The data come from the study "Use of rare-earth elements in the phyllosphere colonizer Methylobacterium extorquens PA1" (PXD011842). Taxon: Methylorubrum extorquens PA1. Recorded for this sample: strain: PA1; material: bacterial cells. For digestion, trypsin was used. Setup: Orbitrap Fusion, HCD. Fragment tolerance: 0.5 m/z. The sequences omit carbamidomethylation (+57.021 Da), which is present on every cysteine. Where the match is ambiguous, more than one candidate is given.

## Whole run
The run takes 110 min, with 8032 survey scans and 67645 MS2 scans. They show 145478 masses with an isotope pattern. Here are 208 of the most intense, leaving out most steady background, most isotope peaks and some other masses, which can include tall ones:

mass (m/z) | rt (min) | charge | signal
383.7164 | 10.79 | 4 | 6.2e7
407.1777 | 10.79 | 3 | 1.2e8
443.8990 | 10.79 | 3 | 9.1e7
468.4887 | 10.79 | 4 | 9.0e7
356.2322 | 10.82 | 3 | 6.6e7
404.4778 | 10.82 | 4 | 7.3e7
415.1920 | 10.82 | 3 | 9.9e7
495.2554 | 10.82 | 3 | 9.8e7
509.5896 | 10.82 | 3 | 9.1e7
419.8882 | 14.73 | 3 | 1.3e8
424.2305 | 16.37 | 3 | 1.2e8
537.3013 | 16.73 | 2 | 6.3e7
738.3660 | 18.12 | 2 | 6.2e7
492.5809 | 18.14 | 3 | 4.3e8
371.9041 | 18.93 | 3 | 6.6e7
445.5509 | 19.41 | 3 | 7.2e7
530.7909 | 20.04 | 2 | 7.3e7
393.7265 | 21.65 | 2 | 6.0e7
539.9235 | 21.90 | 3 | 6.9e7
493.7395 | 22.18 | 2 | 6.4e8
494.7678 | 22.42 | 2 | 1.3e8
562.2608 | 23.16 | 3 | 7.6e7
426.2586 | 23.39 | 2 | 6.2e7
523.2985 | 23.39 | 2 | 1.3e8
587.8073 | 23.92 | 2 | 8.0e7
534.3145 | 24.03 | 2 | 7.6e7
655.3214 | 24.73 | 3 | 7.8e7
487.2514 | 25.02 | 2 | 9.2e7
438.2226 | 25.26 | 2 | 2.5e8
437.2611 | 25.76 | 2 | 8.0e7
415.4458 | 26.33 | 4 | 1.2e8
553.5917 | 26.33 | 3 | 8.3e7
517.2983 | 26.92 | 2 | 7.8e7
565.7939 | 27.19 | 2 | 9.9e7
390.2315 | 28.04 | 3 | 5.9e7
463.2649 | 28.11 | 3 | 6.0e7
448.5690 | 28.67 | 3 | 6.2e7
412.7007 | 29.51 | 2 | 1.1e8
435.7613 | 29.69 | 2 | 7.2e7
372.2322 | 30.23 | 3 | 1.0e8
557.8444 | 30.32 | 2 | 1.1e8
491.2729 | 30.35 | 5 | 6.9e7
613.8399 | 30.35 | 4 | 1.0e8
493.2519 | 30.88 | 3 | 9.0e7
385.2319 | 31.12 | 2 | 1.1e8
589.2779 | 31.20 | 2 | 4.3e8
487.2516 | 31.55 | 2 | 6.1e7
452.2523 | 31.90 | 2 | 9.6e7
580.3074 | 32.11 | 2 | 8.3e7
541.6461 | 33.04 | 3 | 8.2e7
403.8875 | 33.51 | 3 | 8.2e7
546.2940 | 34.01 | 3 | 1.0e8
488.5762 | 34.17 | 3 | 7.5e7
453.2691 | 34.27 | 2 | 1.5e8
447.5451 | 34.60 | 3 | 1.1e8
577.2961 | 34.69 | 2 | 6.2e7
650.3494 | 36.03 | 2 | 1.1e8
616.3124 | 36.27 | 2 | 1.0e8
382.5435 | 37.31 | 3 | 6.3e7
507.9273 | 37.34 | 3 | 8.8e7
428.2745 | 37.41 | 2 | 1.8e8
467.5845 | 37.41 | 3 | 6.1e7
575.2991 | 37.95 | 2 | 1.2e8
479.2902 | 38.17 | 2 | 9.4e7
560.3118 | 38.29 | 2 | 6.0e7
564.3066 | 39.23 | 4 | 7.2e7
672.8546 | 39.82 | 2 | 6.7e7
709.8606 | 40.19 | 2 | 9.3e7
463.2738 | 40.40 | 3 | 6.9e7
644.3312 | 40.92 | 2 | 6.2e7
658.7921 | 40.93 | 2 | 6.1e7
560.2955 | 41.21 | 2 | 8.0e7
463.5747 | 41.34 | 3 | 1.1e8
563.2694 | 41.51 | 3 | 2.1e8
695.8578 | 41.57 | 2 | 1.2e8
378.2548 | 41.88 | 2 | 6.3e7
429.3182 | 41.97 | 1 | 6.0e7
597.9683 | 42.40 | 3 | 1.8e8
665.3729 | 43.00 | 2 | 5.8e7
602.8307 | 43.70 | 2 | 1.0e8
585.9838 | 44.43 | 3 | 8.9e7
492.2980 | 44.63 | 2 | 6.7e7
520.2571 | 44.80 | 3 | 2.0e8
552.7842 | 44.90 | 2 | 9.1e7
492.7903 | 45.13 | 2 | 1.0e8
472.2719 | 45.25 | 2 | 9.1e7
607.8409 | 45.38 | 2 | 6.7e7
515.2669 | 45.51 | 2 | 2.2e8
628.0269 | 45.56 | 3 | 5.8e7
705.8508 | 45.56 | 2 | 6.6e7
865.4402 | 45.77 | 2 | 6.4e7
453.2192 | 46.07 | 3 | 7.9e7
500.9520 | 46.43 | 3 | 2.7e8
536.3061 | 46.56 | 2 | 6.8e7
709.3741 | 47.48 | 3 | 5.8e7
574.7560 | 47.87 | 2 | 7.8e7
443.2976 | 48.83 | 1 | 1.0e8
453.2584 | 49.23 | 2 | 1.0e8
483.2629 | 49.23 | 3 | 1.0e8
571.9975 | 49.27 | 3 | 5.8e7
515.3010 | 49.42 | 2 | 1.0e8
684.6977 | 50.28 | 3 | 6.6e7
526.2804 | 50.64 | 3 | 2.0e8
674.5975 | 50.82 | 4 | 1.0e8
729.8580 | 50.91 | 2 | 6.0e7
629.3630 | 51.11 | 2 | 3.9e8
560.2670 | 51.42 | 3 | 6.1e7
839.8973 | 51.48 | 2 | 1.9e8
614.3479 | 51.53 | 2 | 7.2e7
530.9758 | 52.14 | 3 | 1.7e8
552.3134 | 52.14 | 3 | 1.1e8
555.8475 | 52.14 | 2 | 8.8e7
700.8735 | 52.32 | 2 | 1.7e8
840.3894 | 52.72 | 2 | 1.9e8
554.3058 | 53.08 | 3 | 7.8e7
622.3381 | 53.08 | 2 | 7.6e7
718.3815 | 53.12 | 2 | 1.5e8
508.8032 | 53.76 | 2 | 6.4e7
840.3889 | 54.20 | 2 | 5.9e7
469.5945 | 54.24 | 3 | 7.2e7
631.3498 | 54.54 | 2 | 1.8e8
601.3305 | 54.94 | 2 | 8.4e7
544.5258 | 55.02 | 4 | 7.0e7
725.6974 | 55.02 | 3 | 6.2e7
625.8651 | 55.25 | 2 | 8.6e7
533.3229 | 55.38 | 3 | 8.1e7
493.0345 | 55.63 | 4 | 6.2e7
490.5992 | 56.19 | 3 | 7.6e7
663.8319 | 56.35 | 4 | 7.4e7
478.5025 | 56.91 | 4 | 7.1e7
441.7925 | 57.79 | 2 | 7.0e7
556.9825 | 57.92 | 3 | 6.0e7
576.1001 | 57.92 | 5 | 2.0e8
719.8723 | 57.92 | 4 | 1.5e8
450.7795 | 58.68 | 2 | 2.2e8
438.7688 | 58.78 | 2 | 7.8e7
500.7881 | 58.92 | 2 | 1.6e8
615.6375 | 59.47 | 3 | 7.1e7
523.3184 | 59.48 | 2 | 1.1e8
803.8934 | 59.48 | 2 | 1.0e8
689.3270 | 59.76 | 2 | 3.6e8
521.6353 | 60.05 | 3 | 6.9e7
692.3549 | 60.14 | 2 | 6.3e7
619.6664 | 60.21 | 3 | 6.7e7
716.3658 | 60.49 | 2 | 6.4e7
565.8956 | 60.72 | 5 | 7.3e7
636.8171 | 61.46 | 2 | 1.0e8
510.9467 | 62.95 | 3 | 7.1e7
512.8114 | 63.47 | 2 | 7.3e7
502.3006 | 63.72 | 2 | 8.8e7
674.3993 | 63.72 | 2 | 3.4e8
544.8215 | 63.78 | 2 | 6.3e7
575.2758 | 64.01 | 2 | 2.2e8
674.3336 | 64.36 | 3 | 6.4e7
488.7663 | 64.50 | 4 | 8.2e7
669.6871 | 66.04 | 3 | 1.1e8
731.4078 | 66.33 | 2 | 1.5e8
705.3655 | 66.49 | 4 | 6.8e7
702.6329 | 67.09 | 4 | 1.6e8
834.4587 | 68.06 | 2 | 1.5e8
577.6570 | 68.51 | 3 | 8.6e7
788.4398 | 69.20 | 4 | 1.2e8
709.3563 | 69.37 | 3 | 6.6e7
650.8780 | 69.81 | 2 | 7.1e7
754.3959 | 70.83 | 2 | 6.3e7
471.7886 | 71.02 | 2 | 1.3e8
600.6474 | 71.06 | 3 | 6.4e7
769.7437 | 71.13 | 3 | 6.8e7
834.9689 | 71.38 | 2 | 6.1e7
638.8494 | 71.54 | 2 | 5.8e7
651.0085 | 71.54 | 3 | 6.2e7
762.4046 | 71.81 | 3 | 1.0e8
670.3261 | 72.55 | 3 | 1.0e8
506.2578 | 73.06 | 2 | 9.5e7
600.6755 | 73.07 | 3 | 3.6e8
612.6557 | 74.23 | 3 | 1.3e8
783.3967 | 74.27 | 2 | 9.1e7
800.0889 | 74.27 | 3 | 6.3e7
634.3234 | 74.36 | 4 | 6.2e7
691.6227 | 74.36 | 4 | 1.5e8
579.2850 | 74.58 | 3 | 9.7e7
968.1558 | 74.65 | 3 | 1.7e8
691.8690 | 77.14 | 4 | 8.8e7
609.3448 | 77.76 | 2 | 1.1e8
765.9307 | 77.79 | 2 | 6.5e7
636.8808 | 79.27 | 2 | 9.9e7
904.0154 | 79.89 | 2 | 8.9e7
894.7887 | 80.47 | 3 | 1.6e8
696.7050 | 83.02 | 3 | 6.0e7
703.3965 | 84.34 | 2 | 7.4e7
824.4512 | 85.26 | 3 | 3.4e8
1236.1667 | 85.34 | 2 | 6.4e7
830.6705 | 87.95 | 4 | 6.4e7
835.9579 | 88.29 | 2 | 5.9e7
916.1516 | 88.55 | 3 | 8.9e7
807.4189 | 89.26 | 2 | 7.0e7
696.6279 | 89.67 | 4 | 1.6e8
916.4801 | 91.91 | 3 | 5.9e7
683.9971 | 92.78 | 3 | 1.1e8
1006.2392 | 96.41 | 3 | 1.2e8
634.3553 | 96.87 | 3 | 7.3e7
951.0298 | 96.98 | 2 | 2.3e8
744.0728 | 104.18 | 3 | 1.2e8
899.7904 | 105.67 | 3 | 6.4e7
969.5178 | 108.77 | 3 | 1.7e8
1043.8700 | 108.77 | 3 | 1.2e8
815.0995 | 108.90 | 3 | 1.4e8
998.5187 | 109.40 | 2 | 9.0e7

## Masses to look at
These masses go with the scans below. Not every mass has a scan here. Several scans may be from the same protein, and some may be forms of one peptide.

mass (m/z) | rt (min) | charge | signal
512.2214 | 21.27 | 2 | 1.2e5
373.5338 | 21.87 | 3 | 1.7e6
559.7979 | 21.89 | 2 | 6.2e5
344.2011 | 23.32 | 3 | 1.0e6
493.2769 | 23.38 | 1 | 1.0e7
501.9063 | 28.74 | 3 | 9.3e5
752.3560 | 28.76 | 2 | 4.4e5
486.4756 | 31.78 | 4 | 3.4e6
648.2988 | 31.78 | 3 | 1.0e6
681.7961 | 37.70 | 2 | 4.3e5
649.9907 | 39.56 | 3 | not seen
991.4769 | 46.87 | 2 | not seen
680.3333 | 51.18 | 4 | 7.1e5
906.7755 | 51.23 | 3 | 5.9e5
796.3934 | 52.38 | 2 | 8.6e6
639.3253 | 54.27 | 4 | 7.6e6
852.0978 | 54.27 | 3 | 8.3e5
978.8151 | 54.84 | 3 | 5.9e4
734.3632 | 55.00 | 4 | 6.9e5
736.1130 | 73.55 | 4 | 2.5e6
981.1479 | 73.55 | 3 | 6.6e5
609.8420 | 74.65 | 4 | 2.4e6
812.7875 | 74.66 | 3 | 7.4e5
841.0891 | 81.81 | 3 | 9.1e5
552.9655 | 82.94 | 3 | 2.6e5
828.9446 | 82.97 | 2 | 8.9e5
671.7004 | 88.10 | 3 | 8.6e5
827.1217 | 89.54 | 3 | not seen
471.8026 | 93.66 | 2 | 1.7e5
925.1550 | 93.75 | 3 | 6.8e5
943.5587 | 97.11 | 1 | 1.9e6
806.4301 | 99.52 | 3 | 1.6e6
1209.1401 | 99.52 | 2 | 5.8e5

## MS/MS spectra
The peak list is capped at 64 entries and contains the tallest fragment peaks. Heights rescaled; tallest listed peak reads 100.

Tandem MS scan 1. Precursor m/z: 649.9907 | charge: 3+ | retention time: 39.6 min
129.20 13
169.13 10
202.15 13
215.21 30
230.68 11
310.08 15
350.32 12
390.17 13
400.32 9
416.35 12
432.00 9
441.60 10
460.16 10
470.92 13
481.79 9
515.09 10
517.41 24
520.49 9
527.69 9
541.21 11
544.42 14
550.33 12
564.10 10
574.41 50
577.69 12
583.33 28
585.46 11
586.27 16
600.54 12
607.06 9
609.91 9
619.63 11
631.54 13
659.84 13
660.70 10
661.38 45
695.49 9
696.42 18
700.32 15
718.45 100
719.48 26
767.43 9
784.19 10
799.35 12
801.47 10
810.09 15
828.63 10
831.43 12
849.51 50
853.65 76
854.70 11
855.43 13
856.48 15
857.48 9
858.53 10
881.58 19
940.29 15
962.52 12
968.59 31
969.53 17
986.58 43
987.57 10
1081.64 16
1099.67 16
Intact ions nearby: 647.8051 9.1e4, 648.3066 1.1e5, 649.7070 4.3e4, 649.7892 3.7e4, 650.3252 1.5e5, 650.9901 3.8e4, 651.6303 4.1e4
Candidates, best first:
1. EISNDRTGIIMGSGGPSTR [0.99]
Matched peaks: 230.68 (y4++) | 517.41 (y5) | 574.41 (y6) | 661.38 (y7) | 718.45 (y8) | 849.51 (y9) | 962.52 (y10) | 481.79 (y10++) | 695.49 (y14++) | 810.09 (y16++) | 853.65 (y17++) | 986.58 (b9) | 1099.67 (b10) | 550.33 (b10++) | 856.48 (b8-NH3) | 968.59 (b9-H2O) | 1081.64 (b10-H2O) | 215.21 (a2) | 416.35 (a4 or y9-H2O++) | 607.06 (b11-H2O++ or y18+++) | 719.48 (y8 13C) | 857.48 (b8-NH3 13C) | 969.53 (b9-H2O 13C) | 987.57 (b9 13C)

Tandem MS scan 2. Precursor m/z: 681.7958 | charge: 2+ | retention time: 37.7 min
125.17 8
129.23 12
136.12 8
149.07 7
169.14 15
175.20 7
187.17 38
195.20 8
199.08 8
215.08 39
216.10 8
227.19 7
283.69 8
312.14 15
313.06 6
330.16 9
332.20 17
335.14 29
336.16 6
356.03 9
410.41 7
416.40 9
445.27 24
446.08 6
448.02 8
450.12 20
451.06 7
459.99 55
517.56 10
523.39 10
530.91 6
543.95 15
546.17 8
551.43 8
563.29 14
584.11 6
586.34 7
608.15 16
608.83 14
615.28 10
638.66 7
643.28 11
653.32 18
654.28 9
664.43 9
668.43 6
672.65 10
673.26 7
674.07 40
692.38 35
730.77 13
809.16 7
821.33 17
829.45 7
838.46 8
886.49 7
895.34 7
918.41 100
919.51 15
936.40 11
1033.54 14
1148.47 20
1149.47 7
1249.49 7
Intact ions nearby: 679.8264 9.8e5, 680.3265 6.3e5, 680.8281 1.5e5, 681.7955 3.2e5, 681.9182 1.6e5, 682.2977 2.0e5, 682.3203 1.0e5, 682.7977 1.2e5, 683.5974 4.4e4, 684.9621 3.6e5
Candidates, best first:
1. LTDDPEEIDCR [0.99]
Matched peaks: 175.20 (y1) | 335.14 (y2) | 450.12 (y3) | 563.29 (y4) | 692.38 (y5) | 821.33 (y6) | 918.41 (y7) | 459.99 (y7++) | 1033.54 (y8) | 517.56 (y8++) | 1148.47 (y9) | 1249.49 (y10) | 215.08 (b2) | 330.16 (b3) | 445.27 (b4) | 546.17 (y4-NH3) | 312.14 (b3-H2O) | 653.32 (b6-H2O) | 895.34 (b8-H2O) | 187.17 (a2) | 643.28 (a6) | 672.65 (p-H2O++) | 446.08 (b4 13C) | 451.06 (y3 13C) | 654.28 (b6-H2O 13C) | 919.51 (y7 13C) | 1149.47 (y9 13C)

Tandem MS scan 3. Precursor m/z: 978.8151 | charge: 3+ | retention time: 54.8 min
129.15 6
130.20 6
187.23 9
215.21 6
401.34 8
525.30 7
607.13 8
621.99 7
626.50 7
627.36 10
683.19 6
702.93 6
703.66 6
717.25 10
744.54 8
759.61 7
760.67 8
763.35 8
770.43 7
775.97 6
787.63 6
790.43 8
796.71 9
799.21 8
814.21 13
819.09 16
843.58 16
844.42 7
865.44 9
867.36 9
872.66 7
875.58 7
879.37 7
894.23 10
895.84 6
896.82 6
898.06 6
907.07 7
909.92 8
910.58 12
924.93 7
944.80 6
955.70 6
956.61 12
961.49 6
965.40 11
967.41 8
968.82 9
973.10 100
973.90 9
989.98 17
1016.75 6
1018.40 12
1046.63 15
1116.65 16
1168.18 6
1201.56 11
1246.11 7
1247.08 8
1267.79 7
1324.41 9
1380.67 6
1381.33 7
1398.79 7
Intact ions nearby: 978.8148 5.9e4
Candidates, best first:
1. IRGVNYSISSACATSNHCIGNAAEIIR [0.99]
Matched peaks: 401.34 (y3) | 843.58 (y8) | 956.61 (y9) | 1116.65 (y10) | 627.36 (y11++) | 814.21 (y15++) | 894.23 (y16++) | 1016.75 (y19++) | 799.21 (y22+++) | 790.43 (b7) | 909.92 (b17++) | 607.13 (b17+++) | 989.98 (b18++) | 1046.63 (b19++) | 717.25 (b20+++) | 1267.79 (b24++) | 1380.67 (b26++) | 1246.11 (y23-H2O++) | 875.58 (a8) | 1324.41 (b25++ or y25-H2O++) | 844.42 (y8 13C)

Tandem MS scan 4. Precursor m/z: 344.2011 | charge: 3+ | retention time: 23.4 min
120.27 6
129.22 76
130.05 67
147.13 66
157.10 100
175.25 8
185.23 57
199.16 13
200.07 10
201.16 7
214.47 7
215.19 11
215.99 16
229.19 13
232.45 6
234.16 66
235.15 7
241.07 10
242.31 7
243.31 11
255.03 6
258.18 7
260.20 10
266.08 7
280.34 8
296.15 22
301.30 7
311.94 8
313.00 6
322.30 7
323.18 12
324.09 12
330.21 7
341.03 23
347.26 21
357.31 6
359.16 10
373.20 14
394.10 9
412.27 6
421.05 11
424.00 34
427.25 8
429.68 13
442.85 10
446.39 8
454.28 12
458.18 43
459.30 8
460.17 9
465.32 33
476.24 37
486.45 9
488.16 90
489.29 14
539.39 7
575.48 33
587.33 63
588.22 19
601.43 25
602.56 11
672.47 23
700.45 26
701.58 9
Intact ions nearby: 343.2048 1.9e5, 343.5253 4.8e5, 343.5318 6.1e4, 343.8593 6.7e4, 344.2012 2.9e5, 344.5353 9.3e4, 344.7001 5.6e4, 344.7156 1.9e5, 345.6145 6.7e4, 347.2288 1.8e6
Candidates, best first:
1. TIVESAAIAR [0.90]
Matched peaks: 175.25 (y1) | 465.32 (y9++) | 215.19 (b2) | 601.43 (b6) | 301.30 (b6++) | 672.47 (b7) | 157.10 (y1-H2O) | 229.19 (y2-NH3) | 412.27 (y4-H2O) | 359.16 (y3 or y7++) | 602.56 (b6 13C)

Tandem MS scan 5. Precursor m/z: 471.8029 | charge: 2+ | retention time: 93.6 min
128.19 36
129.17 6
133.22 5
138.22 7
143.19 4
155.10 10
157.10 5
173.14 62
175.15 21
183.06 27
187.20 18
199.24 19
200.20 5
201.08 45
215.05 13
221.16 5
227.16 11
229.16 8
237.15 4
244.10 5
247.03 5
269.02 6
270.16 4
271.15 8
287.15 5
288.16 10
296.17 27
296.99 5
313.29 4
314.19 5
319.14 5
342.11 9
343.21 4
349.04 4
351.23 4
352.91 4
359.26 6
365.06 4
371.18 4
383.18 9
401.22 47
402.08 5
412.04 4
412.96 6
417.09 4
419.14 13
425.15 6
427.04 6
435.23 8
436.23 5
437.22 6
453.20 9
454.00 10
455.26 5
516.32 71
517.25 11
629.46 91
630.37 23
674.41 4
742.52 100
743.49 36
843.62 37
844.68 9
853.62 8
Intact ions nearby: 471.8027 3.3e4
Candidates, best first:
1. VTLLDLLR [0.99]
Matched peaks: 175.15 (y1) | 288.16 (y2) | 401.22 (y3) | 516.32 (y4) | 629.46 (y5) | 742.52 (y6) | 843.62 (y7) | 201.08 (b2) | 314.19 (b3) | 157.10 (y1-H2O) | 271.15 (y2-NH3) | 383.18 (y3-H2O) | 183.06 (b2-H2O) | 296.17 (b3-H2O) | 173.14 (a2) | 402.08 (y3 13C) | 517.25 (y4 13C) | 630.37 (y5 13C) | 743.49 (y6 13C) | 844.68 (y7 13C)

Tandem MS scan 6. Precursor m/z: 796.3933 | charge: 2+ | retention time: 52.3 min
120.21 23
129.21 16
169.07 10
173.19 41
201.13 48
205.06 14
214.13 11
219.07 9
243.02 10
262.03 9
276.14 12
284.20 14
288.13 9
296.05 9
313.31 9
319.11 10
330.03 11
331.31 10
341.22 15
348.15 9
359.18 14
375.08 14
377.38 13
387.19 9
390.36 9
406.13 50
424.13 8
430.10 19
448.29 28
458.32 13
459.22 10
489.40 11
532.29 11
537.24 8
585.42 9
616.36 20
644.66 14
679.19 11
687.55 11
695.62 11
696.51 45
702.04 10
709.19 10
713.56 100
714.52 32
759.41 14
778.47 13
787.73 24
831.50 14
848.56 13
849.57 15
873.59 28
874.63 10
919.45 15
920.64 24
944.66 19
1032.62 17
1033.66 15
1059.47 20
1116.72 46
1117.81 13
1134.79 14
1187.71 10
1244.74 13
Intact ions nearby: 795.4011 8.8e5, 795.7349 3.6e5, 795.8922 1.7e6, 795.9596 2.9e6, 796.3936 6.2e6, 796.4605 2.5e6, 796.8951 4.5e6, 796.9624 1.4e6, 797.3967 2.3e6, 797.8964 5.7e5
Candidates, best first:
1. TVFGAGDACPPISATK [0.99]
Matched peaks: 319.11 (y3) | 406.13 (y4) | 616.36 (y6) | 713.56 (y7) | 873.59 (y8) | 944.66 (y9) | 1059.47 (y10) | 1116.72 (y11) | 1187.71 (y12) | 1244.74 (y13) | 696.51 (y14++) | 201.13 (b2) | 348.15 (b3) | 129.21 (y1-H2O) | 387.19 (b4-H2O) | 458.32 (b5-H2O) | 173.19 (a2) | 377.38 (a4) | 448.29 (a5) | 787.73 (p-H2O++) | 120.21 (immonium F) | 714.52 (y7 13C) | 874.63 (y8 13C) | 1117.81 (y11 13C)

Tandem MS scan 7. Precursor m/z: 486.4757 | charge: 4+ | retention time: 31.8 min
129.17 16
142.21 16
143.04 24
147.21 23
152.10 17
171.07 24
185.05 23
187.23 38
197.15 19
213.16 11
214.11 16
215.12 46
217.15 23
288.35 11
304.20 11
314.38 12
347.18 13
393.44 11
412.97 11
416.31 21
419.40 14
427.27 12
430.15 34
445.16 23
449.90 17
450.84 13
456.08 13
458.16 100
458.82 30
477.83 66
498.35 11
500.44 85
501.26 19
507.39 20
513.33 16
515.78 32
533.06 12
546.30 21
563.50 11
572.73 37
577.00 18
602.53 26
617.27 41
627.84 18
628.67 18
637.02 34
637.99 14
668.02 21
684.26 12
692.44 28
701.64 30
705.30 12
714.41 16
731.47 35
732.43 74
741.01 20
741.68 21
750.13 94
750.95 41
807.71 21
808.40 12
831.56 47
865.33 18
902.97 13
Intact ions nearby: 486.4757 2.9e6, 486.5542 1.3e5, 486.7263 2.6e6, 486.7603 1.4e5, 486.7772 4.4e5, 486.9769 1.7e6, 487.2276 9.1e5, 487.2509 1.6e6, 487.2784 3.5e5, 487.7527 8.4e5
Against scan 2, this peptide measures about 580.30 Da heavier. The peaks in common include that scan's b2 and b4. Shifted by that mass, divided by the ion's charge: that scan's y7++ to 750.13 (y12++ here), y8++ to 807.71 (y13++ here).
Candidates, best first:
1. LTDDPEEIDCRHDSIK [0.99]
Matched peaks: 147.21 (y1) | 347.18 (y3) | 515.78 (y8++) | 572.73 (y9++) | 637.02 (y10++) | 701.64 (y11++) | 750.13 (y12++) | 500.44 (y12+++) | 807.71 (y13++) | 865.33 (y14++) | 215.12 (b2) | 445.16 (b4) | 129.17 (y1-H2O) | 197.15 (b2-H2O) | 427.27 (b4-H2O) | 732.43 (b12-H2O++) | 187.23 (a2)

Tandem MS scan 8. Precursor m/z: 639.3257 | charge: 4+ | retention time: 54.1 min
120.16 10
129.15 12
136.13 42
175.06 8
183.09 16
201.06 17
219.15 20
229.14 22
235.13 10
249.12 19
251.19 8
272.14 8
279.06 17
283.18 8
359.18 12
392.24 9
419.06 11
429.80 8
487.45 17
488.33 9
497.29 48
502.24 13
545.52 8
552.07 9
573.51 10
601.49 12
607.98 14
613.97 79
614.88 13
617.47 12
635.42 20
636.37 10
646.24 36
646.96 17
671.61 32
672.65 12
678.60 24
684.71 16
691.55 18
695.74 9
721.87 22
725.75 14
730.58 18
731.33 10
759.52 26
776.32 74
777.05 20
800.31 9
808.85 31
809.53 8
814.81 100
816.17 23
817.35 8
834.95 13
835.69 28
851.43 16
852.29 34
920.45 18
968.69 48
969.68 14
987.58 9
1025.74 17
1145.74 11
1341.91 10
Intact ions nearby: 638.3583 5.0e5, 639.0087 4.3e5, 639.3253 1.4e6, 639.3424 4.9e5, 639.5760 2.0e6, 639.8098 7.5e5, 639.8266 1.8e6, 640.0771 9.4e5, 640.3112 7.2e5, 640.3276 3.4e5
Candidates, best first:
1. IDYINPHATSTPVGDDKEIEAIR [0.99]
Matched peaks: 175.06 (y1) | 359.18 (y3) | 601.49 (y5) | 730.58 (y6) | 429.80 (y7++) | 1145.74 (y10) | 573.51 (y10++) | 671.61 (y12++) | 816.17 (y15++) | 851.43 (y16++) | 920.45 (y17++) | 968.69 (y18++) | 646.24 (y18+++) | 776.32 (y21+++) | 814.81 (y22+++) | 229.14 (b2) | 392.24 (b3) | 646.96 (b12-H2O++) | 201.06 (a2) | 487.45 (y8++ or b4-H2O) | 613.97 (y17+++ or y11-H2O++) | 721.87 (y13++ or y20+++) | 136.13 (immonium Y)

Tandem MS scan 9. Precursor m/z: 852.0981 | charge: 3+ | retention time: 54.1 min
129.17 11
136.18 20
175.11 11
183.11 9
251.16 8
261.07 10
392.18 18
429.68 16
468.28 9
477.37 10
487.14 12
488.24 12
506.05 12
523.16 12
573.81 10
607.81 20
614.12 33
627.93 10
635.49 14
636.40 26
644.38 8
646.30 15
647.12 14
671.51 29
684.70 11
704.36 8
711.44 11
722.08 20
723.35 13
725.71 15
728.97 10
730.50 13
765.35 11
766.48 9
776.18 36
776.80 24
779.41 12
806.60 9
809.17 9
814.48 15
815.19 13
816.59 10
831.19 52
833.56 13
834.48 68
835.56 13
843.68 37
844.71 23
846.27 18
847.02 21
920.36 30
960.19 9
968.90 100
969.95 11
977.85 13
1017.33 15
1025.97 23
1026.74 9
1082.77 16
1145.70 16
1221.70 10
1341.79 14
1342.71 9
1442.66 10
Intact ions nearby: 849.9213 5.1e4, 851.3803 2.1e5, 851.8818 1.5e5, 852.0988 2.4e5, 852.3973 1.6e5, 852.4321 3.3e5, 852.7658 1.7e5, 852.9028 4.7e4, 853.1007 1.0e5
Same neutral mass as scan 8, at another charge and at about the same time. Recurring here: scan 8's b3, y1, y6, y10, y12++, y17++, y18++ and y21+++.
Candidates, best first:
1. IDYINPHATSTPVGDDKEIEAIR [0.99]
Matched peaks: 175.11 (y1) | 488.24 (y4) | 730.50 (y6) | 1145.70 (y10) | 1341.79 (y12) | 671.51 (y12++) | 1442.66 (y13) | 765.35 (y14++) | 920.36 (y17++) | 968.90 (y18++) | 776.18 (y21+++) | 392.18 (b3) | 977.85 (b18++) | 477.37 (a4) | 614.12 (y17+++ or y11-H2O++) | 646.30 (y18+++ or b18-H2O+++) | 722.08 (y13++ or y20+++) | 846.27 (p-H2O+++) | 136.18 (immonium Y) | 1342.71 (y12 13C)

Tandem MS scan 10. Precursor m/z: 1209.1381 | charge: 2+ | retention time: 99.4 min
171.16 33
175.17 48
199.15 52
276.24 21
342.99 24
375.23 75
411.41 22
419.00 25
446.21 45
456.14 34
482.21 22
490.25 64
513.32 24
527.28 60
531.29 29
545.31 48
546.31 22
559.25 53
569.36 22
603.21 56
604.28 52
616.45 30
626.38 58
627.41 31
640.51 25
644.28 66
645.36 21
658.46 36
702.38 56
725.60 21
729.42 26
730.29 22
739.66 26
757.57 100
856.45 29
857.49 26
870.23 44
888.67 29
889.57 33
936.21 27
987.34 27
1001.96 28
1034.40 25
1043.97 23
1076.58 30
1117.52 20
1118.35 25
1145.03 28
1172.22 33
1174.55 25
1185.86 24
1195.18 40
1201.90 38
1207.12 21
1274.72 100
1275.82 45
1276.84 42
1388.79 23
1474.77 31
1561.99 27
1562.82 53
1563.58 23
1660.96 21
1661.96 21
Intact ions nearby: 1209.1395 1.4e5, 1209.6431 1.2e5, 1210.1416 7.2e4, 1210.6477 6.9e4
Candidates, best first:
1. VVISGMGIVSSIGNNTGEVLDSLR [0.99]
Matched peaks: 175.17 (y1) | 375.23 (y3) | 490.25 (y4) | 603.21 (y5) | 702.38 (y6) | 888.67 (y8) | 1274.72 (y12) | 1474.77 (y14) | 1561.99 (y15) | 1660.96 (y16) | 199.15 (b2) | 456.14 (b5) | 644.28 (b7) | 757.57 (b8) | 856.45 (b9) | 569.36 (b6-H2O) | 626.38 (b7-H2O) | 171.16 (a2) | 729.42 (a8) | 627.41 (b7-H2O 13C) | 645.36 (b7 13C) | 1275.82 (y12 13C) | 1661.96 (y16 13C)

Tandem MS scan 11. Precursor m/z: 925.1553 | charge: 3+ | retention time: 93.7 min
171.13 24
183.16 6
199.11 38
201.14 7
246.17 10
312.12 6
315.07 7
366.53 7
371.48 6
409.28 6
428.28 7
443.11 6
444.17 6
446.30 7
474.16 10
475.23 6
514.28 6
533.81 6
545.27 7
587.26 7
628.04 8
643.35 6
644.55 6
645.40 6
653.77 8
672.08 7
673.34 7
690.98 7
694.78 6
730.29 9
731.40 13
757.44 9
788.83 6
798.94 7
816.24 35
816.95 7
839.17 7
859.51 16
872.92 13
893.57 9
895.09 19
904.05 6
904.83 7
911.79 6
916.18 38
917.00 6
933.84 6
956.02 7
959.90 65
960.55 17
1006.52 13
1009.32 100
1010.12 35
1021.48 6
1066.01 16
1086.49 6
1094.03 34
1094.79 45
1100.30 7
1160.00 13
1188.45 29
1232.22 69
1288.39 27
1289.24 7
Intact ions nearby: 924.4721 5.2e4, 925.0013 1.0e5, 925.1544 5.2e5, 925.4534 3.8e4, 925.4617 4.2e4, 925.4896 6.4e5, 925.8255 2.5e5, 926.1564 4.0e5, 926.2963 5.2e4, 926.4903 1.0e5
Against scan 10, the neutral mass is about 356.18 Da heavier. The peaks in common include that scan's b2 and b8. Moved by the same mass: scan 10's y3 to 731.40 (y6 here).
Candidates, best first:
1. VVISGMGIVSSIGNNTGEVLDSLREAR [0.99]
Matched peaks: 246.17 (y2) | 731.40 (y6) | 730.29 (y13++) | 816.24 (y15++) | 872.92 (y16++) | 916.18 (y17++) | 959.90 (y18++) | 1009.32 (y19++) | 1094.03 (y21++) | 1160.00 (y22++) | 1188.45 (y23++) | 1288.39 (y25++) | 859.51 (y25+++) | 199.11 (b2) | 312.12 (b3) | 587.26 (b6) | 757.44 (b8) | 514.28 (y4-NH3) | 171.13 (a2) | 428.28 (a5) | 1066.01 (b22++ or y20++)

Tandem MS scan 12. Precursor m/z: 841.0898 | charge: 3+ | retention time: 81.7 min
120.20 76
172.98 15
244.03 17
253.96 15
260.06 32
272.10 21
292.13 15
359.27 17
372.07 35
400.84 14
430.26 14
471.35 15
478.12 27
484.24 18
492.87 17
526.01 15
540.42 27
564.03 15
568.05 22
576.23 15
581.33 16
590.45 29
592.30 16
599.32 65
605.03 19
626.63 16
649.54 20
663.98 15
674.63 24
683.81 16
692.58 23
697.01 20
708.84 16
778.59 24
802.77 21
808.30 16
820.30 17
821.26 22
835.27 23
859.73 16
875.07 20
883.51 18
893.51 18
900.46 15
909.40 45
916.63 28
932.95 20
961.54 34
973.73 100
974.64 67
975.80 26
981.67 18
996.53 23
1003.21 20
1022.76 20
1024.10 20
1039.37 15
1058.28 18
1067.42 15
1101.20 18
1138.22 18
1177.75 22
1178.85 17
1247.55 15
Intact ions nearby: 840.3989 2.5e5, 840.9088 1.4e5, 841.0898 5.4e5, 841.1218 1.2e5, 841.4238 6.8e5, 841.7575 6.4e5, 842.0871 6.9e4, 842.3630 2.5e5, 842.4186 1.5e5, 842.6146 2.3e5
Candidates, best first:
1. DGAQLGHVMSNSFGFGGTNATLVLK [0.99]
Matched peaks: 260.06 (y2) | 359.27 (y3) | 859.73 (y8) | 916.63 (y9) | 973.73 (y10) | 1177.75 (y12) | 172.98 (b2) | 244.03 (b3) | 372.07 (b4) | 778.59 (b8) | 909.40 (b9) | 996.53 (b10) | 599.32 (b12++) | 590.45 (b12-H2O++) | 663.98 (b13-H2O++) | 692.58 (b14-H2O++) | 835.27 (p-H2O+++) | 120.20 (immonium F) | 974.64 (y10 13C) | 1178.85 (y12 13C)

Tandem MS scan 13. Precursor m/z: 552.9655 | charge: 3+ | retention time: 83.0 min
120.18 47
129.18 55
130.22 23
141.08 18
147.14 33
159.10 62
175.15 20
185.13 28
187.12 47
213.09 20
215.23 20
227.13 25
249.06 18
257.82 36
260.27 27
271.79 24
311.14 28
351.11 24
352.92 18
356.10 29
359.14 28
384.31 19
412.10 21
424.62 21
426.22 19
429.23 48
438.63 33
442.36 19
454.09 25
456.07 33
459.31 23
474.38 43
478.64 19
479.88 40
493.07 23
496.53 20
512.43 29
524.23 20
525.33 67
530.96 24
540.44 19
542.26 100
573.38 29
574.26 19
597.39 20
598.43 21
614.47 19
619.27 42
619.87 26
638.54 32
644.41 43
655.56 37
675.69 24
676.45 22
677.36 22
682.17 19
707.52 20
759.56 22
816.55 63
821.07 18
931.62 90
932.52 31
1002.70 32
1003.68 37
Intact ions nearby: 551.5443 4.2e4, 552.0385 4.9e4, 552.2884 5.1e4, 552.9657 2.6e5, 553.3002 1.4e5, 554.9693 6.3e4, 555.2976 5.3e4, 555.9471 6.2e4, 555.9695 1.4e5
Candidates, best first:
1. DAAGNILADGDAVTLIK [0.99]
Matched peaks: 147.14 (y1) | 260.27 (y2) | 474.38 (y4) | 573.38 (y5) | 644.41 (y6) | 759.56 (y7) | 816.55 (y8) | 931.62 (y9) | 1002.70 (y10) | 187.12 (b2) | 429.23 (b5) | 542.26 (b6) | 129.18 (y1-H2O) | 524.23 (b6-H2O) | 159.10 (a2) | 932.52 (y9 13C)

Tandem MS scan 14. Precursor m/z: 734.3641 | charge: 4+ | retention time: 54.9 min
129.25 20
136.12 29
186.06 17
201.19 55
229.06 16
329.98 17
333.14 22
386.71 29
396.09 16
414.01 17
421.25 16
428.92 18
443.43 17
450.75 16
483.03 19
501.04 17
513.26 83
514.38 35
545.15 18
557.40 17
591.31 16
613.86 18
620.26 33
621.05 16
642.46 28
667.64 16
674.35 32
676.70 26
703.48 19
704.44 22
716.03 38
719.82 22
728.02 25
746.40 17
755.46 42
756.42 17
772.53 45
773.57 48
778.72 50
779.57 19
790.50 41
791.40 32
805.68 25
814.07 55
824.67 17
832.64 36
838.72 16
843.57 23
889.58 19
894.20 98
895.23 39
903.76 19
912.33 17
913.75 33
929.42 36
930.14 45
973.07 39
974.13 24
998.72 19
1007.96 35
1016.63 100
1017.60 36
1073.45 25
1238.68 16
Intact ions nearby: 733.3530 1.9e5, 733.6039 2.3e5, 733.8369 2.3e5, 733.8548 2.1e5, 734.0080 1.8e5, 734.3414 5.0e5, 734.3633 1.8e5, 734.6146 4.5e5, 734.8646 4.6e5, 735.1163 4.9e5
Same neutral mass as scan 3, at another charge and at about the same time. Recurring here: that scan's b7, y8, y15++, y16++ and y19++.
Candidates, best first:
1. IRGVNYSISSACATSNHCIGNAAEIIR [0.99]
Matched peaks: 201.19 (y3++) | 843.57 (y8) | 728.02 (y13++) | 814.07 (y15++) | 894.20 (y16++) | 929.42 (y17++) | 620.26 (y17+++) | 973.07 (y18++) | 1016.63 (y19++) | 1073.45 (y20++) | 716.03 (y20+++) | 703.48 (b6) | 790.50 (b7) | 396.09 (b7++) | 755.46 (b21+++) | 832.64 (b16-H2O++) | 778.72 (y14++ or b22+++) | 136.12 (immonium Y)

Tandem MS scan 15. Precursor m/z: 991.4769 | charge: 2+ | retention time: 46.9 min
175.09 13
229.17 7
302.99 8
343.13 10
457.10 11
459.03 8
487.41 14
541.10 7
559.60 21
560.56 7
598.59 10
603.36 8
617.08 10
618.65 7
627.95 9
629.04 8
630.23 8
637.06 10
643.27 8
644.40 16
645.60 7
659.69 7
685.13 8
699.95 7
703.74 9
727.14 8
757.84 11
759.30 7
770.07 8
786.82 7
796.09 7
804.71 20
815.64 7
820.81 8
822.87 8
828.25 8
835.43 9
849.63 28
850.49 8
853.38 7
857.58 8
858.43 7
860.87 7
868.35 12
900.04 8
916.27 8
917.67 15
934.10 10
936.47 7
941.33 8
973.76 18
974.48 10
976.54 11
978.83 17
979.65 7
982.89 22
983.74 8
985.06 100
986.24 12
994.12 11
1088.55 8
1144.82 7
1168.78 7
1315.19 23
Candidates, best first:
1. FHGGGTAWNHIAMDQAIR [0.90]
Matched peaks: 175.09 (y1) | 487.41 (y4) | 804.71 (y7) | 917.67 (y8) | 1168.78 (y10) | 849.63 (y16++) | 982.89 (p-H2O++)

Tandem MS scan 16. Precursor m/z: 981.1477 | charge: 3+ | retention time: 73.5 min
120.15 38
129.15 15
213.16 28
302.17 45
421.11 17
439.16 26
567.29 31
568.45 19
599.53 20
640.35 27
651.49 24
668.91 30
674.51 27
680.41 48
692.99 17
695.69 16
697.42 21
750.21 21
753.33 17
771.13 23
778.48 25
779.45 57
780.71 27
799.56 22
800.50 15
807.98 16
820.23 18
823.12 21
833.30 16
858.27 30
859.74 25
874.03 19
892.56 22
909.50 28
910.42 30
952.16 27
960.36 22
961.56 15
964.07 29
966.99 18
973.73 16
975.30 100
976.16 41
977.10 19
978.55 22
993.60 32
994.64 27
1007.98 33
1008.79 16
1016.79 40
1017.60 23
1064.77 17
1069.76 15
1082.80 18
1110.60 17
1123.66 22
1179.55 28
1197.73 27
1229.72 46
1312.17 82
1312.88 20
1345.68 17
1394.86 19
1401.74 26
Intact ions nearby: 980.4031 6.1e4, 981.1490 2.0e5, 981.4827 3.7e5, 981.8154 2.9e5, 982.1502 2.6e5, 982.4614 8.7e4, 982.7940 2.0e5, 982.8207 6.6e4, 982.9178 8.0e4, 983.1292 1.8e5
Against scan 12, this peptide measures about 420.17 Da heavier. Recurring here: that scan's b8, b9 and b12++. Shifted by that mass: scan 12's y2 to 680.41 (y6 here), y3 to 779.45 (y7 here).
Candidates, best first:
1. DGAQLGHVMSNSFGFGGTNATLVLKHPDA [0.99]
Matched peaks: 302.17 (y3) | 439.16 (y4) | 567.29 (y5) | 680.41 (y6) | 779.45 (y7) | 892.56 (y8) | 993.60 (y9) | 1064.77 (y10) | 640.35 (y12++) | 668.91 (y13++) | 697.42 (y14++) | 771.13 (y15++) | 799.56 (y16++) | 973.73 (y19++) | 1082.80 (y21++) | 778.48 (b8) | 909.50 (b9) | 1110.60 (b11) | 599.53 (b12++) | 1401.74 (b14) | 978.55 (b10-H2O) | 823.12 (b17-H2O++) | 1016.79 (y20++ or b21-H2O++) | 120.15 (immonium F)

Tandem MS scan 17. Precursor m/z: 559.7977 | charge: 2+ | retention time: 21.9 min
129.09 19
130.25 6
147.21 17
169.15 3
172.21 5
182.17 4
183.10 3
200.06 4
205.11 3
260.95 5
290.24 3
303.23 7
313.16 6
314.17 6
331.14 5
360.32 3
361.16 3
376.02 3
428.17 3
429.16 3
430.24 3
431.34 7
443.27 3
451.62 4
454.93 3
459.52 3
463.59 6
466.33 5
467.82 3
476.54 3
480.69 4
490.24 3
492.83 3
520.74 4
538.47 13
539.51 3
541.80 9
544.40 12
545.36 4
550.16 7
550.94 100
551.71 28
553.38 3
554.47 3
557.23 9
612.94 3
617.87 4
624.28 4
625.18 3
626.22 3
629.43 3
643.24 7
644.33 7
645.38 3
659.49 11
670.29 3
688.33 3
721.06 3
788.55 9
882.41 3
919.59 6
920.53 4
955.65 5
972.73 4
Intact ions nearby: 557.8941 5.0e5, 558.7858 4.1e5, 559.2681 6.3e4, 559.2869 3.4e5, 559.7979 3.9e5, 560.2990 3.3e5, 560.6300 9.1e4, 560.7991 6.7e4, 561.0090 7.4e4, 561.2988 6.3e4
Candidates, best first:
1. QAMEDLKGVK [0.99]
Matched peaks: 147.21 (y1) | 431.34 (y4) | 544.40 (y5) | 659.49 (y6) | 788.55 (y7) | 919.59 (y8) | 331.14 (b3) | 688.33 (b6) | 129.09 (y1-H2O) | 182.17 (b2-H2O) | 313.16 (b3-H2O) | 314.17 (b3-NH3) | 443.27 (b4-NH3) | 557.23 (b5-H2O) | 670.29 (b6-H2O) | 172.21 (a2) | 550.94 (p-H2O++) | 545.36 (y5 13C) | 920.53 (y8 13C)

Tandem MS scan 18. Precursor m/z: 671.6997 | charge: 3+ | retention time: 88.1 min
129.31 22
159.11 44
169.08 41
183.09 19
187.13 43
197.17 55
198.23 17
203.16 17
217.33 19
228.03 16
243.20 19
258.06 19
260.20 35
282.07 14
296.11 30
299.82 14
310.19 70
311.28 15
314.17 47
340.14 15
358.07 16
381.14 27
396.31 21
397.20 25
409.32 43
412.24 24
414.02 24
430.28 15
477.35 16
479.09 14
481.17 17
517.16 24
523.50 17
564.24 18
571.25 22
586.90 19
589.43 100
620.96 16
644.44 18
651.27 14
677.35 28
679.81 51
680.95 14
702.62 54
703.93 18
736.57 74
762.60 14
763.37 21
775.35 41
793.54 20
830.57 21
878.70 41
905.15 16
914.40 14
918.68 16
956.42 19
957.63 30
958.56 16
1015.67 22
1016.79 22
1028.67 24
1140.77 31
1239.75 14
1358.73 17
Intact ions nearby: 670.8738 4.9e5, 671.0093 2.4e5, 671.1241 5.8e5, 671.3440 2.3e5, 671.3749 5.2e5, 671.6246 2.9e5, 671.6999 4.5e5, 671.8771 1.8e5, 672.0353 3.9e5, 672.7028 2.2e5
Compared with scan 13, the neutral mass is about 356.20 Da heavier. Recurring here: scan 13's b2 and y2. Moved by the same mass: scan 13's y4 to 830.57 (y7 here), y10 to 1358.73 (y13 here).
Candidates, best first:
1. DAAGNILADGDAVTLIKDLK [0.90]
Matched peaks: 260.20 (y2) | 830.57 (y7) | 586.90 (y11++) | 644.44 (y12++) | 430.28 (y12+++) | 1358.73 (y13) | 679.81 (y13++) | 736.57 (y14++) | 878.70 (y17++) | 914.40 (y18++) | 187.13 (b2) | 258.06 (b3) | 243.20 (y2-NH3) | 905.15 (y18-H2O++) | 169.08 (b2-H2O) | 159.11 (a2)

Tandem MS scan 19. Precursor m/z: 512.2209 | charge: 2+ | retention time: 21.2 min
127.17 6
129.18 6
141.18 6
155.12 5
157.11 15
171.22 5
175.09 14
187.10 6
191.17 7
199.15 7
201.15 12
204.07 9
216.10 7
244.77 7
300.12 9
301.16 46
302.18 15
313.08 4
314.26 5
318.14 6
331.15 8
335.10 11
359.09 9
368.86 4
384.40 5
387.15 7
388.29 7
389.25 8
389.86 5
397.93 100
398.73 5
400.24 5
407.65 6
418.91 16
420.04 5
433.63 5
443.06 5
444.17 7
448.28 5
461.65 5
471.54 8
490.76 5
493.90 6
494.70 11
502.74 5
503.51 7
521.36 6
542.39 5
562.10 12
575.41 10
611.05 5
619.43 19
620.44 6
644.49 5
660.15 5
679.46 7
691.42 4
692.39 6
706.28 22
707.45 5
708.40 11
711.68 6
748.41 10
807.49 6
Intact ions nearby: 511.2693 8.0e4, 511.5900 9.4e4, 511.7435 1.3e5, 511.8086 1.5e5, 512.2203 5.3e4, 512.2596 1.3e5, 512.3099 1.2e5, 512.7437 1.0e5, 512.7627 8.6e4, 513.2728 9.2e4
Candidates, best first:
1. EGMSGNLCR [0.98]
Matched peaks: 175.09 (y1) | 335.10 (y2) | 448.28 (y3) | 562.10 (y4) | 619.43 (y5) | 706.28 (y6) | 187.10 (b2) | 157.11 (y1-H2O) | 300.12 (b3-H2O) | 387.15 (b4-H2O) | 444.17 (b5-H2O) | 620.44 (y5 13C) | 707.45 (y6 13C)

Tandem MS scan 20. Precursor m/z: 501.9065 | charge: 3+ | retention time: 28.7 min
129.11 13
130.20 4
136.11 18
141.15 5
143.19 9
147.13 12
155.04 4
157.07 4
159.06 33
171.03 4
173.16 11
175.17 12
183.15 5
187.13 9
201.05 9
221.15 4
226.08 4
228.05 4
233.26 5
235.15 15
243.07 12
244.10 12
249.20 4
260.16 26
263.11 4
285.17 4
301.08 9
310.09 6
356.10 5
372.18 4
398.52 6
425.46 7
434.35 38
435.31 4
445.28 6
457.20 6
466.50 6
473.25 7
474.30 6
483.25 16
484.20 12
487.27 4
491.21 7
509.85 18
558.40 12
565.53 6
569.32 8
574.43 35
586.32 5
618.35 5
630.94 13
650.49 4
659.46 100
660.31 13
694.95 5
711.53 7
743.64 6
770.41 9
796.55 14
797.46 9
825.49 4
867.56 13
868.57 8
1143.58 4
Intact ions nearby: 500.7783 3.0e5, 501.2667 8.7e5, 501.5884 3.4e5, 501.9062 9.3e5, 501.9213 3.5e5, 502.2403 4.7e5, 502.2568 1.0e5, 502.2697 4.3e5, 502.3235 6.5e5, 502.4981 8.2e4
Candidates, best first:
1. DAGLEEREISNDR [0.99]
Matched peaks: 175.17 (y1) | 491.21 (y4) | 445.28 (y7++) | 509.85 (y8++) | 574.43 (y9++) | 630.94 (y10++) | 659.46 (y11++) | 694.95 (y12++) | 187.13 (b2) | 244.10 (b3) | 157.07 (y1-H2O) | 473.25 (y4-H2O) | 586.32 (y5-H2O) | 226.08 (b3-H2O) | 159.06 (a2)

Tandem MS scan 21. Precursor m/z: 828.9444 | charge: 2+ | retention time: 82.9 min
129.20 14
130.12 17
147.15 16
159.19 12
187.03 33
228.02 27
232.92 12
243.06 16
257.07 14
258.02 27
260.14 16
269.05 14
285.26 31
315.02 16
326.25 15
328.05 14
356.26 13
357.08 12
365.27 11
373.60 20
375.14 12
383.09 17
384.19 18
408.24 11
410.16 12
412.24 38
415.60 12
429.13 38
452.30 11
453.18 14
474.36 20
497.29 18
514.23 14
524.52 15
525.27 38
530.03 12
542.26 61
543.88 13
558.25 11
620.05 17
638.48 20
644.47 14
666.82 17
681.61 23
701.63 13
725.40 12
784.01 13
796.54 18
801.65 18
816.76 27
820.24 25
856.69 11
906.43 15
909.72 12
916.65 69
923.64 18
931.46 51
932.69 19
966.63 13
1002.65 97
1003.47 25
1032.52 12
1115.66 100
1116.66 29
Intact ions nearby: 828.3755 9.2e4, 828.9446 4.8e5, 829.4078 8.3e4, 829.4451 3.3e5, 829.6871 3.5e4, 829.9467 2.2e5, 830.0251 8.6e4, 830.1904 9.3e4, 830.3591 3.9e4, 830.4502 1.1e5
The same neutral mass as scan 13, at another charge and at about the same time. The peaks in common include scan 13's b5, b6, y1, y2, y4, y6, y9 and y10.
Candidates, best first:
1. DAAGNILADGDAVTLIK [0.99]
Matched peaks: 147.15 (y1) | 260.14 (y2) | 474.36 (y4) | 644.47 (y6) | 931.46 (y9) | 1002.65 (y10) | 1115.66 (y11) | 187.03 (b2) | 258.02 (b3) | 315.02 (b4) | 429.13 (b5) | 542.26 (b6) | 129.20 (y1-H2O) | 130.12 (y1-NH3) | 356.26 (y3-NH3) | 412.24 (b5-NH3) | 525.27 (b6-NH3) | 638.48 (b7-NH3) | 159.19 (a2) | 514.23 (a6) | 820.24 (p-H2O++) | 1003.47 (y10 13C) | 1116.66 (y11 13C)

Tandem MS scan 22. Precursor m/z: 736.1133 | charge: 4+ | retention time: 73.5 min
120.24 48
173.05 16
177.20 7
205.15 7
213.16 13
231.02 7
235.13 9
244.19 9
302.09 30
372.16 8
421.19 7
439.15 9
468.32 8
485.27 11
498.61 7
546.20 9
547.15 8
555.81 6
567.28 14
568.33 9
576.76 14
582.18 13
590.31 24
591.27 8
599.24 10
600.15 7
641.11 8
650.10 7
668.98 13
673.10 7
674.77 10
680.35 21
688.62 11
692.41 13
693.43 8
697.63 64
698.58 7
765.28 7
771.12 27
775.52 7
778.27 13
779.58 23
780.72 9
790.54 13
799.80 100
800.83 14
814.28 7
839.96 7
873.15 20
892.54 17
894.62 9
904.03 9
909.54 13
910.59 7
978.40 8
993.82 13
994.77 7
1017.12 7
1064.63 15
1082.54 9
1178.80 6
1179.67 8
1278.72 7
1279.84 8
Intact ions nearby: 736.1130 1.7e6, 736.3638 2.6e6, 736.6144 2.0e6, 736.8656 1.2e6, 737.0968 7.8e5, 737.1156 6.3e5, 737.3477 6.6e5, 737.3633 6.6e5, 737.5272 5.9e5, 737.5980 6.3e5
The same neutral mass as scan 16, at another charge and at about the same time. The peaks in common include that scan's y6, y7, y8, y10, y13++, y14++, y15++ and y16++.
Candidates, best first:
1. DGAQLGHVMSNSFGFGGTNATLVLKHPDA [0.99]
Matched peaks: 205.15 (y2) | 302.09 (y3) | 439.15 (y4) | 567.28 (y5) | 680.35 (y6) | 779.58 (y7) | 892.54 (y8) | 1064.63 (y10) | 1178.80 (y11) | 1279.84 (y12) | 668.98 (y13++) | 697.63 (y14++) | 771.12 (y15++) | 799.80 (y16++) | 873.15 (y17++) | 173.05 (b2) | 244.19 (b3) | 372.16 (b4) | 485.27 (b5) | 778.27 (b8) | 909.54 (b9) | 555.81 (b11++) | 599.24 (b12++) | 421.19 (y4-H2O) | 688.62 (y14-H2O++) | 790.54 (y16-H2O++) | 978.40 (b10-H2O) | 692.41 (b14-H2O++) | 590.31 (y11++ or b12-H2O++) | 120.24 (immonium F) | 780.72 (y7 13C) | 910.59 (b9 13C)

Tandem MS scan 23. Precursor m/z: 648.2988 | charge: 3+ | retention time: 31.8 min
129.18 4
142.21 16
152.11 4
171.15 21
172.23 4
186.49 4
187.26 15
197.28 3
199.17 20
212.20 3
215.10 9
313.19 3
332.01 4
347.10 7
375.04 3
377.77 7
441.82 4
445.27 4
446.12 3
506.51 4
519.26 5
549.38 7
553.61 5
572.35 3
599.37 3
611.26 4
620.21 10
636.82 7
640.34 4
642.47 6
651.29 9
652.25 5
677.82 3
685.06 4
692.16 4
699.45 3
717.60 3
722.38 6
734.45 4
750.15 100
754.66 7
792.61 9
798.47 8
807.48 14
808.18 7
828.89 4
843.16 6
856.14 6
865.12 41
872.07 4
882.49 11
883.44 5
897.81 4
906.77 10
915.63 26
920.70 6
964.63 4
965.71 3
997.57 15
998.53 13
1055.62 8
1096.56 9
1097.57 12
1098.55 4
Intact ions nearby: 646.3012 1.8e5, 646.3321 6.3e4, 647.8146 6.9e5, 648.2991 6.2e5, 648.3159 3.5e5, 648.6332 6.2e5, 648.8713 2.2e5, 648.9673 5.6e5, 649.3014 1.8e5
Same neutral mass as scan 7, in a different charge state and at about the same time. Recurring here: that scan's b2, y3, y9++, y10++, y12++, y13++ and y14++.
Candidates, best first:
1. LTDDPEEIDCRHDSIK [0.99]
Matched peaks: 347.10 (y3) | 599.37 (y5) | 572.35 (y9++) | 636.82 (y10++) | 750.15 (y12++) | 807.48 (y13++) | 865.12 (y14++) | 215.10 (b2) | 129.18 (y1-H2O) | 187.26 (a2) | 906.77 (y15-H2O++ or y15-NH3++) | 915.63 (y15++ or y7)

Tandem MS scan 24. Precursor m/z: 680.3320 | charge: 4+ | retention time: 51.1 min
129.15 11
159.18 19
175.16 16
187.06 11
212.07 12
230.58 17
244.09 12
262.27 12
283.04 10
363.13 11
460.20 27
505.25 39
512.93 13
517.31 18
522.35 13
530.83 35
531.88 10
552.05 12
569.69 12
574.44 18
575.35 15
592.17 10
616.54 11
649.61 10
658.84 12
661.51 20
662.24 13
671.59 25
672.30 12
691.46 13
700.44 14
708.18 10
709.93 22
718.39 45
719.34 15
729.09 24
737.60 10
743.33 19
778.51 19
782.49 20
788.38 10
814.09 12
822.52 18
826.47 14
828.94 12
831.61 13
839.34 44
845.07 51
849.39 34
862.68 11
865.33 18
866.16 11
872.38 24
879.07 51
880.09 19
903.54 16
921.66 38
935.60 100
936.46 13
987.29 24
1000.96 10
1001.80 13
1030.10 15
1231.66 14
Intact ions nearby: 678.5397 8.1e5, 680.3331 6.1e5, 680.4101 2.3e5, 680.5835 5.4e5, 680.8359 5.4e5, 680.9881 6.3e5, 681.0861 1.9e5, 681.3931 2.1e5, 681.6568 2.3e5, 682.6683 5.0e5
Against scan 1, this peptide measures about 770.35 Da heavier. Shared peaks include that scan's y5, y6, y7, y8 and y9. Shifted by that mass, divided by the ion's charge: that scan's b10++ to 935.60 (b17++ here).
Candidates, best first:
1. DAGLEEREISNDRTGIIMGSGGPSTR [0.99]
Matched peaks: 175.16 (y1) | 363.13 (y3) | 460.20 (y4) | 517.31 (y5) | 574.44 (y6) | 661.51 (y7) | 718.39 (y8) | 849.39 (y9) | 788.38 (y22+++) | 845.07 (y24+++) | 187.06 (b2) | 244.09 (b3) | 822.52 (b15++) | 879.07 (b16++) | 935.60 (b17++) | 1000.96 (b18++) | 700.44 (y8-H2O) | 159.18 (a2) | 743.33 (b13++ or a7) | 719.34 (y8 13C)

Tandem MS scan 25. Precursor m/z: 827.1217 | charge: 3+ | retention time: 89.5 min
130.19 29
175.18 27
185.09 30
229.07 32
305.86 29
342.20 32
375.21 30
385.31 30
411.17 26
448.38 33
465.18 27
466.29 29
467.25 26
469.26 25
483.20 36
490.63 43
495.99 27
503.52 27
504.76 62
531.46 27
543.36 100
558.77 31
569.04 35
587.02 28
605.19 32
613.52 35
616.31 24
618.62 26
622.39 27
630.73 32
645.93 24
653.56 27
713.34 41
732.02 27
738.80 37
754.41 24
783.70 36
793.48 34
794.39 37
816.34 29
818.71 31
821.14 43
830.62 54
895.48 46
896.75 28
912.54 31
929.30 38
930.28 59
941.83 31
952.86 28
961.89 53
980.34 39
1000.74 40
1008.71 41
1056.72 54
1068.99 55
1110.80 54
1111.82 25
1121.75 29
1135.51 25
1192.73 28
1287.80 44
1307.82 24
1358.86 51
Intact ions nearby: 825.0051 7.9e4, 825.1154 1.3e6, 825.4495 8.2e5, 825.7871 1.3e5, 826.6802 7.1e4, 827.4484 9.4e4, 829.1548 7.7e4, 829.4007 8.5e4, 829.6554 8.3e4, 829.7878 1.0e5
Relative to scan 18, this peptide measures about 466.27 Da heavier. Recurring here: scan 18's y7, y11++ and y13.
Candidates, best first:
1. [Carbamyl]-APVRDAAGNILADGDAVTLIKDLK [0.65]
Matched peaks: 375.21 (y3) | 503.52 (y4) | 830.62 (y7) | 1000.74 (y9) | 587.02 (y11++) | 1287.80 (y12) | 1358.86 (y13) | 895.48 (b9) | 448.38 (b9++) | 1008.71 (b10) | 504.76 (b10++) | 1121.75 (b11) | 1192.73 (b12) | 1307.82 (b13) | 1110.80 (b22++) | 130.19 (y1-NH3) | 821.14 (p-H2O+++)

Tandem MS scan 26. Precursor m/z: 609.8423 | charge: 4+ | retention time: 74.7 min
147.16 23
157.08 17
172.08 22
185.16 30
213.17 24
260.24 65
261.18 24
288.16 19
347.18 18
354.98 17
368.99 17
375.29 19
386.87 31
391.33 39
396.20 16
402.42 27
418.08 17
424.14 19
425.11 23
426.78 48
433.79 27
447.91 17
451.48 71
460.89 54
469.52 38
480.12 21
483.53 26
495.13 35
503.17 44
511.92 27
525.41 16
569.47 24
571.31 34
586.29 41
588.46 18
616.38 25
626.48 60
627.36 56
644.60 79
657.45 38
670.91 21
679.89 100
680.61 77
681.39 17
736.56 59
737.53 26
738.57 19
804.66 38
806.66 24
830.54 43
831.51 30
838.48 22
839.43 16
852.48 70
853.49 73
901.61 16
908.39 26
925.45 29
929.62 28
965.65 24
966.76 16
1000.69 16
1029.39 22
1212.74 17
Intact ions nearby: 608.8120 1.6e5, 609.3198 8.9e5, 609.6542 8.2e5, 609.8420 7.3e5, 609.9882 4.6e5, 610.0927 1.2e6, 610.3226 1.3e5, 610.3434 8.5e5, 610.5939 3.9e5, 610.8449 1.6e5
Compared with scan 18, the neutral mass is about 423.26 Da heavier. The peaks in common include scan 18's y2, y7, y12++, y13++ and y14++.
Candidates, best first:
1. APVRDAAGNILADGDAVTLIKDLK [0.99]
Matched peaks: 147.16 (y1) | 260.24 (y2) | 375.29 (y3) | 503.17 (y4) | 616.38 (y5) | 830.54 (y7) | 929.62 (y8) | 1000.69 (y9) | 644.60 (y12++) | 679.89 (y13++) | 736.56 (y14++) | 586.29 (y17+++) | 852.48 (b9) | 426.78 (b9++) | 965.65 (b10) | 483.53 (b10++) | 670.91 (y13-H2O++) | 424.14 (b4 or y12-H2O+++) | 966.76 (b10 13C)

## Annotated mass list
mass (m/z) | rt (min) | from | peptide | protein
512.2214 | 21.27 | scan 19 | EGMSGNLCR | (2Fe-2S)-binding protein (A0AAX3W966)
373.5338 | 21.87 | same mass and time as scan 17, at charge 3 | QAMEDLKGVK | 3-oxoacyl-[acyl-carrier-protein] synthase 1 (A0A1S1P8F4)
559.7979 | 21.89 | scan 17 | QAMEDLKGVK | 3-oxoacyl-[acyl-carrier-protein] synthase 1 (A0A1S1P8F4)
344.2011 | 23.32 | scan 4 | TIVESAAIAR | 3-oxoacyl-[acyl-carrier-protein] synthase 1 (A0A1S1P8F4)
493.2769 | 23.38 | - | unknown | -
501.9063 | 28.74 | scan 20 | DAGLEEREISNDR | 3-oxoacyl-[acyl-carrier-protein] synthase 1 (A0A1S1P8F4)
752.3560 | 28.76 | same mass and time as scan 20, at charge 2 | DAGLEEREISNDR | 3-oxoacyl-[acyl-carrier-protein] synthase 1 (A0A1S1P8F4)
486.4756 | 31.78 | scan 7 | LTDDPEEIDCRHDSIK | yjdM
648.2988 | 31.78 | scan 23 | LTDDPEEIDCRHDSIK | yjdM
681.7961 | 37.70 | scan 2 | LTDDPEEIDCR | yjdM
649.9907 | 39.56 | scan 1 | EISNDRTGIIMGSGGPSTR | 3-oxoacyl-[acyl-carrier-protein] synthase 1 (A0A1S1P8F4)
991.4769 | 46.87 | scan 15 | FHGGGTAWNHIAMDQAIR | 3-oxoacyl-[acyl-carrier-protein] synthase 1 (A0A1S1P8F4)
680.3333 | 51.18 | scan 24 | DAGLEEREISNDRTGIIMGSGGPSTR | 3-oxoacyl-[acyl-carrier-protein] synthase 1 (A0A1S1P8F4)
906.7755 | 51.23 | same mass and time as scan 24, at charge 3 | DAGLEEREISNDRTGIIMGSGGPSTR | 3-oxoacyl-[acyl-carrier-protein] synthase 1 (A0A1S1P8F4)
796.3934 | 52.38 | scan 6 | TVFGAGDACPPISATK | 3-oxoacyl-[acyl-carrier-protein] synthase 1 (A0A1S1P8F4)
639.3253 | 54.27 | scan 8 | IDYINPHATSTPVGDDKEIEAIR | 3-oxoacyl-[acyl-carrier-protein] synthase 1 (A0A1S1P8F4)
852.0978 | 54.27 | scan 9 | IDYINPHATSTPVGDDKEIEAIR | 3-oxoacyl-[acyl-carrier-protein] synthase 1 (A0A1S1P8F4)
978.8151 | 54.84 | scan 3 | IRGVNYSISSACATSNHCIGNAAEIIR | 3-oxoacyl-[acyl-carrier-protein] synthase 1 (A0A1S1P8F4)
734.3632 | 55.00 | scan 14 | IRGVNYSISSACATSNHCIGNAAEIIR | 3-oxoacyl-[acyl-carrier-protein] synthase 1 (A0A1S1P8F4)
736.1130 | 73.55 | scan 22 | DGAQLGHVMSNSFGFGGTNATLVLKHPDA | 3-oxoacyl-[acyl-carrier-protein] synthase 1 (A0A1S1P8F4)
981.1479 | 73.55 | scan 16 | DGAQLGHVMSNSFGFGGTNATLVLKHPDA | 3-oxoacyl-[acyl-carrier-protein] synthase 1 (A0A1S1P8F4)
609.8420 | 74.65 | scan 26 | APVRDAAGNILADGDAVTLIKDLK | yjdM
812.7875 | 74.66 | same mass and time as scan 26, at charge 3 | APVRDAAGNILADGDAVTLIKDLK | yjdM
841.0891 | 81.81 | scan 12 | DGAQLGHVMSNSFGFGGTNATLVLK | 3-oxoacyl-[acyl-carrier-protein] synthase 1 (A0A1S1P8F4)
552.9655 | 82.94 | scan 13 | DAAGNILADGDAVTLIK | yjdM
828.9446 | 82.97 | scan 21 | DAAGNILADGDAVTLIK | yjdM
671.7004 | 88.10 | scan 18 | DAAGNILADGDAVTLIKDLK | yjdM
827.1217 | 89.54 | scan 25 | [Carbamyl]-APVRDAAGNILADGDAVTLIKDLK (uncertain) | yjdM, if the peptide is right
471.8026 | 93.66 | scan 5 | VTLLDLLR | (2Fe-2S)-binding protein (A0AAX3W966)
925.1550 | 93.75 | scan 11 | VVISGMGIVSSIGNNTGEVLDSLREAR | 3-oxoacyl-[acyl-carrier-protein] synthase 1 (A0A1S1P8F4)
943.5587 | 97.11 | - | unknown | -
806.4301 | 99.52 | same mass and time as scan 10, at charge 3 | VVISGMGIVSSIGNNTGEVLDSLR | 3-oxoacyl-[acyl-carrier-protein] synthase 1 (A0A1S1P8F4)
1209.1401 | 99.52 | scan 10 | VVISGMGIVSSIGNNTGEVLDSLR | 3-oxoacyl-[acyl-carrier-protein] synthase 1 (A0A1S1P8F4)

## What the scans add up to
- Scans 1, 3, 4, 6, 8, 9, 10, 11, 12, 14, 15, 16, 17, 20, 22 and 24: 13 peptides of 3-oxoacyl-[acyl-carrier-protein] synthase 1 (BK022_06490, A0A1S1P8F4, Methylorubrum extorquens). These scans cover residues 4-30, 67-120, 150-176, 281-329 and 380-408 of its 408 residues.
- Scans 2, 7, 13, 18, 21, 23 and 26: 5 peptides of Alkylphosphonate uptake protein (yjdM, A0A2N9AT52, Methylorubrum extorquens). These scans cover residues 31-54 and 73-88 of its 100 residues. Scan 25 may belong here too.
- Scans 5 and 19: 2 peptides of (2Fe-2S)-binding protein (KEC54_15760, A0AAX3W966, Methylorubrum extorquens). These scans cover residues 23-30 and 130-138 of its 165 residues.